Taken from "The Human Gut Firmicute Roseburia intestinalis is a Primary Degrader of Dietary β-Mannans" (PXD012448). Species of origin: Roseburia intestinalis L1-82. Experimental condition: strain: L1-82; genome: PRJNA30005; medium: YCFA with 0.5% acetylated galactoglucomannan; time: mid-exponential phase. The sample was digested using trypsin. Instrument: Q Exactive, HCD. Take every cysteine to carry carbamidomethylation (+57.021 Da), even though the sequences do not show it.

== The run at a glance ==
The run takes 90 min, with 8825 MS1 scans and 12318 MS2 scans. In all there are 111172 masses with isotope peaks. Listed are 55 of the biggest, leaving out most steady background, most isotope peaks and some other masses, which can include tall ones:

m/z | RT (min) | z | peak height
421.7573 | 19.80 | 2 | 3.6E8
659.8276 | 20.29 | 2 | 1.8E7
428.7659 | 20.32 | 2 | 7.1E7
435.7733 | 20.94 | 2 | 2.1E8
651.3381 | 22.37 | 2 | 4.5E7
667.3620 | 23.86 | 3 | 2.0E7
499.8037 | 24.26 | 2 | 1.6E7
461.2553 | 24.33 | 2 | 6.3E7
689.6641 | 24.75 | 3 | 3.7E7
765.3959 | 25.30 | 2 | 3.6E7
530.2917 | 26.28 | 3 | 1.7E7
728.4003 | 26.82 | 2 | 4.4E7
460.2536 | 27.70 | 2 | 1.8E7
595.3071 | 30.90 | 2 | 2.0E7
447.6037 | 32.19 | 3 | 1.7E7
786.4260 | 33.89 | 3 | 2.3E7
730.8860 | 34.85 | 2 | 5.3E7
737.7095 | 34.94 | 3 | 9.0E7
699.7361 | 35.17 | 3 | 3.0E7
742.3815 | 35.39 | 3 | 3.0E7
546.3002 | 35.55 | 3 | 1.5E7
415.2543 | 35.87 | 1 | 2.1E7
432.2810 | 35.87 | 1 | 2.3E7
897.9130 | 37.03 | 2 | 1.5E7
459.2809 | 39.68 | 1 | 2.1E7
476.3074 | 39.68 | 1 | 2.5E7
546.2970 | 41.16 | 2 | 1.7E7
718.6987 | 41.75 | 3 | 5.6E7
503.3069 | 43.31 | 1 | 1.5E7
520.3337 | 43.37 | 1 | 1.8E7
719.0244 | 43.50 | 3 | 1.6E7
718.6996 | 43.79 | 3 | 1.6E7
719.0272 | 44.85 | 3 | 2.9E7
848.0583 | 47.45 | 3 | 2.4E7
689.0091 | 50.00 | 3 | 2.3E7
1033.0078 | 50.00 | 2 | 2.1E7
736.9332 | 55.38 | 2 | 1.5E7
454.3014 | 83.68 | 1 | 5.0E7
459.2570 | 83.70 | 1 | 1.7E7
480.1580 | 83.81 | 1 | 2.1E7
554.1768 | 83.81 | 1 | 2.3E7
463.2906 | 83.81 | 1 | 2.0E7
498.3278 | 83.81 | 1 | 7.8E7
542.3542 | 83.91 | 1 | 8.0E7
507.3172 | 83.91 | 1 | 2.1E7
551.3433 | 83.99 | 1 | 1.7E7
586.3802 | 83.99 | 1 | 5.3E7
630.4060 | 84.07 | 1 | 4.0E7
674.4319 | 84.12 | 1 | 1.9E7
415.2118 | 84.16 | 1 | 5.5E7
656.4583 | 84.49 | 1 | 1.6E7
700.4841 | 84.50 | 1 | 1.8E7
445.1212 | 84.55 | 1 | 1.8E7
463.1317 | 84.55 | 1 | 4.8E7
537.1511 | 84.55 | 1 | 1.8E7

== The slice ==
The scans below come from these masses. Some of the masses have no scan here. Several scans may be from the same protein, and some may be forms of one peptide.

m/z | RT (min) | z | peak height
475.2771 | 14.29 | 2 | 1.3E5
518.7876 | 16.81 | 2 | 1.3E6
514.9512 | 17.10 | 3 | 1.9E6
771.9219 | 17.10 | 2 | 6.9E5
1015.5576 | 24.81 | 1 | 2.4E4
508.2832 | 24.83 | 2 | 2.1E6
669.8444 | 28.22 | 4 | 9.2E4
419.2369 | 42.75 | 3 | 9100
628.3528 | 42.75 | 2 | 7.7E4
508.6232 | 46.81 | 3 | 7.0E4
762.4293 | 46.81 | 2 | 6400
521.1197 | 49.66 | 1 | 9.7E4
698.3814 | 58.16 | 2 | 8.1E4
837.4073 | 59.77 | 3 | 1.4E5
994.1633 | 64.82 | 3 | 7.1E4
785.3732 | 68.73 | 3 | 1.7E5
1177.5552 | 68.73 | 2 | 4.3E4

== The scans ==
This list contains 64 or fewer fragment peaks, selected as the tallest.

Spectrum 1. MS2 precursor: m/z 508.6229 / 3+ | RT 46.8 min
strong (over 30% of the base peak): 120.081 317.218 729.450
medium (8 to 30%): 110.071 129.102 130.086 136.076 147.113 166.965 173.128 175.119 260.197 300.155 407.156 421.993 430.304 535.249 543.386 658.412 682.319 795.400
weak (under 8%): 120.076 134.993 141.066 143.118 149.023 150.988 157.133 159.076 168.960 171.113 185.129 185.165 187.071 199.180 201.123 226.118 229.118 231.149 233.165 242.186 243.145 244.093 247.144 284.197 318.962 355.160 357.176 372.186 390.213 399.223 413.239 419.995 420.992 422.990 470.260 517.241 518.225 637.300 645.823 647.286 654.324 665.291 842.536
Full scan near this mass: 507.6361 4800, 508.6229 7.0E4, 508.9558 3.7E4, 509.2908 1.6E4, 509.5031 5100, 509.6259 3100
Ions assigned: 120.081 F immonium | 129.102 y1-H2O | 130.086 y1-NH3 | 136.076 Y immonium | 143.118 internal-IG-CO | 147.113 y1 | 157.133 internal-IA-CO | 159.076 internal-AD-CO | 171.113 internal-IG | 185.129 internal-IA | 187.071 internal-AD | 201.123 internal-DL-CO | 226.118 b2-NH3 | 229.118 internal-DL | 242.186 y2-H2O | 243.145 b2 | 244.093 internal-NE | 260.197 y2 | 284.197 internal-LIG | 300.155 internal-IAD | 317.218 y3 | 355.160 b3-NH3 | 372.186 b3 | 399.223 internal-DLIG | 407.156 internal-NEY | 413.239 internal-IADL | 430.304 y4 | 517.241 b4-H2O | 518.225 b4-NH3 | 535.249 b4 | 543.386 y5 | 654.324 a5 | 658.412 y6 | 665.291 b5-NH3 | 682.319 b5 | 729.450 y7 | 795.400 b6 | 842.536 y8
Candidates:
#1 KNEYFIADLIGLK | 99%
Source protein: Ribosome maturation factor RimM (rimM, C7GEV3)

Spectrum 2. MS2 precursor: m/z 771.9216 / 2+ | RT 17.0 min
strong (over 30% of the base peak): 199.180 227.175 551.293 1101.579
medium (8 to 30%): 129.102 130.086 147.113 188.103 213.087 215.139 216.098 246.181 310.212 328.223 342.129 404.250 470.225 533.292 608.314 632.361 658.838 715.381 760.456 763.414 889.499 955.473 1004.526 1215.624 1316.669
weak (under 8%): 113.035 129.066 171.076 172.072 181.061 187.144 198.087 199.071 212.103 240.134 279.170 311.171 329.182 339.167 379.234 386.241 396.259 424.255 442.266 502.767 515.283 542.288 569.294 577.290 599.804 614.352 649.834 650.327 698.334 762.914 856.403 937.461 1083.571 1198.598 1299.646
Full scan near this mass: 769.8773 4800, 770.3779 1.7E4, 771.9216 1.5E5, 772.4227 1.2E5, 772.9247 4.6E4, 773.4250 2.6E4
Ions assigned: 129.102 y1-H2O | 130.086 y1-NH3 | 147.113 y1 | 187.144 internal-LT-CO | 188.103 internal-TN-CO | 198.087 internal-TN-H2O | 199.180 a2 | 212.103 internal-NP | 213.087 internal-PD | 215.139 internal-LT | 216.098 internal-TN | 227.175 b2 | 246.181 y2 | 310.212 b3-H2O | 311.171 internal-LTN-H2O | 328.223 b3 | 329.182 internal-LTN | 342.129 internal-PDE | 386.241 y4-H2O | 404.250 y4 | 424.255 b4-H2O | 442.266 b4 | 470.225 internal-PDEK | 502.767 y9++ | 515.283 y5-H2O | 533.292 y5 | 542.288 y10-H2O++ | 551.293 y10++ | 569.294 internal-PDEKV | 599.804 y11-NH3++ | 608.314 y11++ | 614.352 y6-H2O | 632.361 y6 | 649.834 y12-H2O++ | 650.327 y12-NH3++ | 658.838 y12++ | 698.334 internal-PDEKVE | 715.381 y13++ | 760.456 y7 | 762.914 prec-H2O++ | 763.414 prec-NH3++ | 889.499 y8 | 1004.526 y9 | 1083.571 y10-H2O | 1101.579 y10 | 1198.598 y11-NH3 | 1215.624 y11 | 1299.646 y12-NH3 | 1316.669 y12
Candidates:
#1 LLTNPDEKVEGTVK | 99%
Source protein: SEC-C domain-containing protein (RIL182_01641, C7G7Y5)

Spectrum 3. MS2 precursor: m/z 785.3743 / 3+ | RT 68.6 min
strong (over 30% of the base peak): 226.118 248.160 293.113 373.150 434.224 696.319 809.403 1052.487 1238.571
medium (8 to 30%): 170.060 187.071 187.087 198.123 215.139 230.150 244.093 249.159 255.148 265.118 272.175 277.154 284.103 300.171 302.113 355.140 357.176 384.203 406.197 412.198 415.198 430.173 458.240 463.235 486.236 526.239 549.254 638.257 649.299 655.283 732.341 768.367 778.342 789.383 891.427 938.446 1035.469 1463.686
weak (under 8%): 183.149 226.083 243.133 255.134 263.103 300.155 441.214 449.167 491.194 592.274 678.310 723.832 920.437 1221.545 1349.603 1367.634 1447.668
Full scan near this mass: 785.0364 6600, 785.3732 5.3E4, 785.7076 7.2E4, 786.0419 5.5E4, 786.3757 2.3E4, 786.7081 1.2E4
Ions assigned: 187.071 b2 | 198.123 internal-PQ-CO | 215.139 internal-EL-CO | 226.083 internal-NE-H2O | 226.118 internal-PQ | 230.150 y2-H2O | 243.133 internal-EL | 244.093 internal-NE | 248.160 y2 | 249.159 internal-LY-CO | 263.103 internal-FD | 265.118 internal-YE-CO | 272.175 internal-WL-CO | 277.154 internal-LY | 293.113 internal-YE | 300.171 internal-WL | 302.113 internal-DW | 355.140 b3-H2O | 357.176 internal-NEI | 373.150 b3 | 406.197 internal-LYE | 412.198 internal-PQW | 415.198 internal-DWL | 430.173 internal-WNE | 434.224 y4 | 449.167 internal-FDGE | 458.240 a4 | 463.235 internal-WLY | 486.236 b4 | 526.239 internal-PQWN | 549.254 y5 | 592.274 internal-WLYE | 649.299 b5 | 655.283 internal-PQWNE | 678.310 y6-H2O | 696.319 y6 | 723.832 y12-NH3++ | 732.341 y12++ | 768.367 internal-PQWNEI | 778.342 b6 | 809.403 y7 | 891.427 b7 | 920.437 y8-H2O | 938.446 y8 | 1035.469 y9-NH3 | 1052.487 y9 | 1221.545 y10-NH3 | 1238.571 y10 | 1349.603 y11-NH3 | 1463.686 y12
Candidates:
#1 ADWLYELPQWNEIFDGETK | 99%
Source protein: SEC-C domain-containing protein (RIL182_01641, C7G7Y5)

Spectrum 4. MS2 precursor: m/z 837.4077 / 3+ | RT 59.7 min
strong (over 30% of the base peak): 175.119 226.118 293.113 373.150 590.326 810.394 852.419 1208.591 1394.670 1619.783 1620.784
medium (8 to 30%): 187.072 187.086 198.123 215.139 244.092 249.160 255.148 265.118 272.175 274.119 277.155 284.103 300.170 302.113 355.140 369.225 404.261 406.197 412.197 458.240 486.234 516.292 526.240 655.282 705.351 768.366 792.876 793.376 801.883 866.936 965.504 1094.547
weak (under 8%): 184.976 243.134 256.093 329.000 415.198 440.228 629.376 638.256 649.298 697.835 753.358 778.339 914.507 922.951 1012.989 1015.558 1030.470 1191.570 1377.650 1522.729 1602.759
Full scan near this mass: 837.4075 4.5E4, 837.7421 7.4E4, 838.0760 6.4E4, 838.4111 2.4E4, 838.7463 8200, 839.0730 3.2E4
Compared with scan 3, the neutral mass is about 156.10 Da heavier. Shared peaks include scan 3's b2, b3, b4, b5 and b6. Shifted by that mass: scan 3's y2 to 404.261 (y3 here), y4 to 590.326 (y5 here), y5 to 705.351 (y6 here), y6 to 852.419 (y7 here), y7 to 965.504 (y8 here).
Ions assigned: 175.119 y1 | 187.072 b2 | 198.123 internal-PQ-CO | 215.139 internal-EL-CO | 226.118 internal-PQ | 243.134 internal-EL | 244.092 internal-NE | 249.160 internal-LY-CO | 265.118 internal-YE-CO | 272.175 internal-WL-CO | 274.119 internal-DW-CO | 277.155 internal-LY | 293.113 internal-YE | 300.170 internal-WL | 302.113 internal-DW | 355.140 b3-H2O | 373.150 b3 | 404.261 y3 | 406.197 internal-LYE | 412.197 internal-PQW | 415.198 internal-DWL | 458.240 a4 | 486.234 b4 | 526.240 internal-PQWN | 590.326 y5 | 649.298 b5 | 655.282 internal-PQWNE | 697.835 y11++ | 705.351 y6 | 753.358 y12-NH3++ | 768.366 internal-PQWNEI | 778.339 b6 | 801.883 y13-NH3++ | 810.394 y13++ | 852.419 y7 | 866.936 y14++ | 922.951 y15-NH3++ | 965.504 y8 | 1012.989 y16++ | 1094.547 y9 | 1191.570 y10-NH3 | 1208.591 y10 | 1377.650 y11-NH3 | 1394.670 y11 | 1522.729 y12 | 1602.759 y13-NH3 | 1619.783 y13 | 1620.784 y13 isotope
Candidates:
#1 ADWLYELPQWNEIFDGETKR | 99%
Source protein: SEC-C domain-containing protein (RIL182_01641, C7G7Y5)

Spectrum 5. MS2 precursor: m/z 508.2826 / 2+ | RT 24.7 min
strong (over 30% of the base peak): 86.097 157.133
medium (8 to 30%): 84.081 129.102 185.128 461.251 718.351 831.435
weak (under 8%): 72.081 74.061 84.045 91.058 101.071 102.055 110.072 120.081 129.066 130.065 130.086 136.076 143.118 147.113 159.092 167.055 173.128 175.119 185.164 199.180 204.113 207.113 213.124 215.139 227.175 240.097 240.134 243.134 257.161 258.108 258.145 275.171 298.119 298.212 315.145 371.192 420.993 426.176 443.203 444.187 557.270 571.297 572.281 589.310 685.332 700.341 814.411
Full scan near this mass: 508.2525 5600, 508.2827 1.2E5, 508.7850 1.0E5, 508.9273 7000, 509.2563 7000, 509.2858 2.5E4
Ions assigned: 84.045 E-H2O immonium | 84.081 K-NH3 immonium | 86.097 L/I immonium | 101.071 Q immonium | 102.055 E immonium | 129.102 y1-H2O | 130.086 y1-NH3 | 147.113 y1 | 157.133 a2 | 159.092 W immonium | 185.128 b2 | 199.180 internal-LL-CO | 215.139 internal-LE-CO | 227.175 internal-LL | 240.097 internal-EQ-H2O | 243.134 internal-LE | 257.161 y2-H2O | 258.108 internal-EQ | 258.145 y2-NH3 | 275.171 y2 | 298.212 b3 | 315.145 internal-QW | 371.192 internal-LEQ | 426.176 internal-EQW-H2O | 443.203 internal-QWQ | 444.187 internal-EQW | 461.251 y3 | 557.270 internal-LEQW | 571.297 y4-H2O | 572.281 y4-NH3 | 589.310 y4 | 700.341 y5-H2O | 718.351 y5 | 814.411 y6-NH3 | 831.435 y6
Candidates:
#1 ALLEQWQK | 99%
Source protein: SEC-C domain-containing protein (RIL182_01641, C7G7Y5)

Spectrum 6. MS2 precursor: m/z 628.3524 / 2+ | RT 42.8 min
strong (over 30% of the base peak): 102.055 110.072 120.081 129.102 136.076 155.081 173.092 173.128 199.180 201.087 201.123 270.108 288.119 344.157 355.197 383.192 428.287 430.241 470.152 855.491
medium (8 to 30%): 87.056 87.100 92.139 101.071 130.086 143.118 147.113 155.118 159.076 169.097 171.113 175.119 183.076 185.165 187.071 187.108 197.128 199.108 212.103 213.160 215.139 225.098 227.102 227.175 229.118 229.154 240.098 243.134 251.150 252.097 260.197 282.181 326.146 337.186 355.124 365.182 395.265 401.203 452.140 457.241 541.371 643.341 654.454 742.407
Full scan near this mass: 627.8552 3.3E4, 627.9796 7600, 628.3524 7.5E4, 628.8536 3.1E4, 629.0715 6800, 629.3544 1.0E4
Ions assigned: 102.055 a1 | 129.102 y1-H2O | 130.086 y1-NH3 | 147.113 y1 | 159.076 a2 | 187.071 b2 | 240.098 b3-H2O | 260.197 y2 | 355.124 b4-H2O | 428.287 y4 | 470.152 b5-H2O | 541.371 y5 | 654.454 y6
Candidates:
#1 EGADDILLPAIK picked at isotope +1 | 99%
Source protein: Ribosome maturation factor RimM (rimM, C7GEV3)

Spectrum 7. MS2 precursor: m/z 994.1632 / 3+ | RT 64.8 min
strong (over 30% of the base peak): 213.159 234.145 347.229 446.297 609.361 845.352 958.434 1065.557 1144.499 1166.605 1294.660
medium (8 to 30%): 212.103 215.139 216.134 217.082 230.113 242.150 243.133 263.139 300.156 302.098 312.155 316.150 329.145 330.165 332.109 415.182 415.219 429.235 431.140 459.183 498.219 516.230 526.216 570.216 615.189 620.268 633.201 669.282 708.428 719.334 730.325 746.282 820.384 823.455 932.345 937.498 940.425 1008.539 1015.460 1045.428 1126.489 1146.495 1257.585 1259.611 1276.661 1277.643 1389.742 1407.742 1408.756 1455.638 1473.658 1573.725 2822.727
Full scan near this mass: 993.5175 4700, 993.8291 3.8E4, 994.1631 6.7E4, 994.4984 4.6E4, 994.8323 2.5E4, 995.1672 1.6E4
Ions assigned: 212.103 internal-QT-H2O | 213.159 b2 | 215.139 y4-NH3++ | 216.134 y2-H2O | 217.082 internal-TD | 230.113 internal-QT | 234.145 y2 | 242.150 internal-LQ | 243.133 internal-EL | 263.139 internal-VY | 300.156 internal-LGE | 302.098 internal-DEG | 312.155 internal-LTD-H2O | 316.150 internal-ISD | 329.145 internal-NDV | 330.165 internal-LTD | 332.109 internal-SDE | 347.229 y3 | 415.182 internal-GEDL | 415.219 b4 | 429.235 internal-LTDV | 431.140 internal-DEGE | 446.297 y4 | 609.361 y5 | 708.428 y6 | 730.325 b7 | 823.455 y7 | 845.352 b8 | 937.498 y8 | 940.425 b9-H2O | 958.434 b9 | 1008.539 y9 | 1015.460 b10 | 1065.557 y10 | 1126.489 b11-H2O | 1144.499 b11 | 1166.605 y11 | 1257.585 b12 | 1276.661 y12-H2O | 1277.643 y12-NH3 | 1294.660 y12 | 1389.742 y13-H2O | 1407.742 y13 | 1408.756 y13 isotope | 1455.638 b14-H2O | 1473.658 b14
Candidates:
#1 VISDEGEDLGELTDVLQTGANDVYVISK picked at isotope +1 | 99%
Source protein: Ribosome maturation factor RimM (rimM, C7GEV3)

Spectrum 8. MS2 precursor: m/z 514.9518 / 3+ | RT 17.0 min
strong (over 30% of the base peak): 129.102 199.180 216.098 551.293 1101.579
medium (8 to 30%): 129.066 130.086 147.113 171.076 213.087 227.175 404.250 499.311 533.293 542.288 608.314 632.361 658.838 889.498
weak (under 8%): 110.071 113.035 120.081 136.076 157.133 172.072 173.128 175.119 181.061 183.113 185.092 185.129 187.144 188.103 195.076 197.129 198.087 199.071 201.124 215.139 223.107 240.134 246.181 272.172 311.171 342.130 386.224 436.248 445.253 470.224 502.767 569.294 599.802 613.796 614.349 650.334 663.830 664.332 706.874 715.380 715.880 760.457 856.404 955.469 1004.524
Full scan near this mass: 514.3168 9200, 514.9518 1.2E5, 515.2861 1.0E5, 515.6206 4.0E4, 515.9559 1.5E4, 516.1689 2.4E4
The same neutral mass as scan 2, at another charge and at about the same time. Recurring here: scan 2's y8, y9, y9++, y10, y10++, y11++, y12++ and y13++.
Ions assigned: 129.102 y1-H2O | 130.086 y1-NH3 | 147.113 y1 | 173.128 internal-TV-CO | 183.113 internal-TV-H2O | 185.092 internal-PD-CO | 187.144 internal-LT-CO | 188.103 internal-TN-CO | 197.129 internal-LT-H2O | 198.087 internal-TN-H2O | 199.180 a2 | 201.124 internal-TV | 213.087 internal-PD | 215.139 internal-LT | 216.098 internal-TN | 227.175 b2 | 246.181 y2 | 342.130 internal-PDE | 404.250 y4 | 436.248 y8-H2O++ | 445.253 y8++ | 470.224 internal-PDEK | 502.767 y9++ | 533.293 y5 | 542.288 y10-H2O++ | 551.293 y10++ | 569.294 internal-PDEKV | 599.802 y11-NH3++ | 608.314 y11++ | 614.349 y6-H2O | 632.361 y6 | 658.838 y12++ | 715.380 y13++ | 715.880 y13++ isotope | 760.457 y7 | 889.498 y8 | 1004.524 y9 | 1101.579 y10
Candidates:
#1 LLTNPDEKVEGTVK | 99%
Source protein: SEC-C domain-containing protein (RIL182_01641, C7G7Y5)

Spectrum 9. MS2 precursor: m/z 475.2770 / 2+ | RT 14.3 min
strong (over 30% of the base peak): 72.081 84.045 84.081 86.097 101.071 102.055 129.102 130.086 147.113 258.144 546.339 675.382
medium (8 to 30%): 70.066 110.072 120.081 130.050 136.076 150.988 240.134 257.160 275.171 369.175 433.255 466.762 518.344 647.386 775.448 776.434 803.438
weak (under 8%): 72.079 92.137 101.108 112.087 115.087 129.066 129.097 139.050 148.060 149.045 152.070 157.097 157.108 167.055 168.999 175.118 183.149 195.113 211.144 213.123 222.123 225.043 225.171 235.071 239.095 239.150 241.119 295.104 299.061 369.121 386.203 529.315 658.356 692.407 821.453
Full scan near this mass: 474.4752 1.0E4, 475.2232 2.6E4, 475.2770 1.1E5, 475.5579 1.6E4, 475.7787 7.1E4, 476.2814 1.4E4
Ions assigned: 84.045 E-H2O immonium | 84.081 K-NH3 immonium | 86.097 L/I immonium | 101.071 Q immonium | 101.108 K immonium | 102.055 E immonium | 112.087 R-NH3 immonium | 129.102 y1-H2O | 130.086 y1-NH3 | 136.076 Y immonium | 147.113 y1 | 257.160 y2-H2O | 258.144 y2-NH3 | 275.171 y2 | 386.203 y3-H2O | 433.255 b3 | 466.762 prec-NH3++ | 518.344 a4 | 529.315 b4-NH3 | 546.339 b4 | 647.386 a5 | 658.356 b5-NH3 | 675.382 b5 | 775.448 a6 | 803.438 b6
Candidates:
#1 RLYLEQK | 99%
Source protein: SEC-C domain-containing protein (RIL182_01641, C7G7Y5)

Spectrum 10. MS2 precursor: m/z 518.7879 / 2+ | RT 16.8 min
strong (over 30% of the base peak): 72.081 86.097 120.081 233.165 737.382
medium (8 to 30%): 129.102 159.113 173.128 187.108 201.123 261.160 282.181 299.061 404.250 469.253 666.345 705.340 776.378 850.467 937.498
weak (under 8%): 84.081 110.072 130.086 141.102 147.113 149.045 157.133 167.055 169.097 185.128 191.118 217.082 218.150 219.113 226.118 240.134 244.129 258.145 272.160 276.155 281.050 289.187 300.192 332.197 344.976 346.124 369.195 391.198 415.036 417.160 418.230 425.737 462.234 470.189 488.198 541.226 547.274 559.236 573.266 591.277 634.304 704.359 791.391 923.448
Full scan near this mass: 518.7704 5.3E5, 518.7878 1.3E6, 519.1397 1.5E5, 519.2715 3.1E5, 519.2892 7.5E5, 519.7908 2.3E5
Ions assigned: 72.081 V immonium | 84.081 K-NH3 immonium | 86.097 L/I immonium | 120.081 F immonium | 129.102 y1-H2O | 130.086 y1-NH3 | 147.113 y1 | 157.133 internal-LA-CO | 159.113 a2 | 169.097 b2-H2O | 173.128 internal-SL-CO | 185.128 internal-LA | 187.108 b2 | 191.118 internal-AF-CO | 201.123 internal-SL | 219.113 internal-AF | 244.129 internal-DK | 258.145 y2-H2O | 272.160 internal-SLA | 276.155 y2 | 282.181 b3-H2O | 300.192 b3 | 369.195 y6++ | 391.198 internal-FDK | 404.250 y3 | 425.737 y7++ | 462.234 internal-AFDK | 469.253 y8++ | 666.345 y5 | 737.382 y6 | 850.467 y7 | 937.498 y8
Candidates:
#1 VSLAFDKEK | 99%
Source protein: SEC-C domain-containing protein (RIL182_01641, C7G7Y5)
Apparently also in the isolation window: LFAASEEAAK [z=2] - 218.150 y2 | 261.160 b2 | 289.187 y3 | 332.197 b3 | 418.230 y4 | 547.274 y5 | 634.304 y6 | 705.340 y7 | 776.378 y8 | 923.448 y9

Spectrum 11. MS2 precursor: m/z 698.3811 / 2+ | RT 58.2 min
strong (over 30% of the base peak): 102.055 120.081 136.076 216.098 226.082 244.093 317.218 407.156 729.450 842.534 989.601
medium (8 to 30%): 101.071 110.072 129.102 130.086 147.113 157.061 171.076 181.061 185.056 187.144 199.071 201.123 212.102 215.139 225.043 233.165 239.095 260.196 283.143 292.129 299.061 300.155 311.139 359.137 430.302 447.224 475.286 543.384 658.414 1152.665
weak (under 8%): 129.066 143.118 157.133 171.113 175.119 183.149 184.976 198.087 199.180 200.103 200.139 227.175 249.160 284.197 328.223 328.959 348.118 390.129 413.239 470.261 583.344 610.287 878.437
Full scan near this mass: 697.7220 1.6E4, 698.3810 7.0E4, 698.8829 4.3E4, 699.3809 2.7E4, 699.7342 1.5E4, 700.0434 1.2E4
Against scan 1, this peptide measures about 128.10 Da lighter. Shared peaks include that scan's y1, y2, y3, y4, y5, y6, y7 and y8. Shifted by that mass: scan 1's b3 to 244.093 (b2 here), b4 to 407.156 (b3 here).
Ions assigned: 102.055 E immonium | 120.081 F immonium | 129.102 y1-H2O | 130.086 y1-NH3 | 136.076 Y immonium | 143.118 internal-IG-CO | 147.113 y1 | 171.113 internal-IG | 199.180 internal-LI-CO | 216.098 a2 | 226.082 b2-H2O | 227.175 internal-LI | 244.093 b2 | 260.196 y2 | 283.143 internal-YF-CO | 284.197 internal-LIG | 300.155 internal-IAD | 311.139 internal-YF | 317.218 y3 | 390.129 b3-NH3 | 407.156 b3 | 413.239 internal-IADL | 430.302 y4 | 447.224 internal-FIAD | 543.384 y5 | 658.414 y6 | 729.450 y7 | 842.534 y8 | 989.601 y9 | 1152.665 y10
Candidates:
#1 NEYFIADLIGLK | 99%
Source protein: Ribosome maturation factor RimM (rimM, C7GEV3)

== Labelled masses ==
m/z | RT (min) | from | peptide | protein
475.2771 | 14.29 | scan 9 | RLYLEQK | SEC-C domain-containing protein (C7G7Y5)
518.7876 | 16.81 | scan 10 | VSLAFDKEK | SEC-C domain-containing protein (C7G7Y5)
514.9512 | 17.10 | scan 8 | LLTNPDEKVEGTVK | SEC-C domain-containing protein (C7G7Y5)
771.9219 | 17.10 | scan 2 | LLTNPDEKVEGTVK | SEC-C domain-containing protein (C7G7Y5)
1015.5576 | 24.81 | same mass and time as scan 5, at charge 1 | ALLEQWQK | SEC-C domain-containing protein (C7G7Y5)
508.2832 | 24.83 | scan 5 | ALLEQWQK | SEC-C domain-containing protein (C7G7Y5)
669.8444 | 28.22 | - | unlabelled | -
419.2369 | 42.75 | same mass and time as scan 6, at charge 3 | EGADDILLPAIK picked at isotope +1 | rimM
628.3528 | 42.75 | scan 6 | EGADDILLPAIK picked at isotope +1 | rimM
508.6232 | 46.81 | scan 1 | KNEYFIADLIGLK | rimM
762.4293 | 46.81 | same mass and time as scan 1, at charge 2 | KNEYFIADLIGLK | rimM
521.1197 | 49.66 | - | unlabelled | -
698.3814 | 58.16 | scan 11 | NEYFIADLIGLK | rimM
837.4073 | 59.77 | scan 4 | ADWLYELPQWNEIFDGETKR | SEC-C domain-containing protein (C7G7Y5)
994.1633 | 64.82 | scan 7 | VISDEGEDLGELTDVLQTGANDVYVISK picked at isotope +1 | rimM
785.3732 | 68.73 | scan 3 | ADWLYELPQWNEIFDGETK | SEC-C domain-containing protein (C7G7Y5)
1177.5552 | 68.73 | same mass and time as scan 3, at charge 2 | ADWLYELPQWNEIFDGETK | SEC-C domain-containing protein (C7G7Y5)

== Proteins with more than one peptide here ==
- Scans 1, 6, 7 and 11: 4 peptides of Ribosome maturation factor RimM (rimM, C7GEV3). These scans cover residues 111-163 of its 194 residues.
- Scans 2, 3, 4, 5, 8, 9 and 10: 6 peptides of SEC-C domain-containing protein (RIL182_01641, C7G7Y5). These scans cover residues 2-9, 39-52, 91-99 and 109-135 of its 167 residues.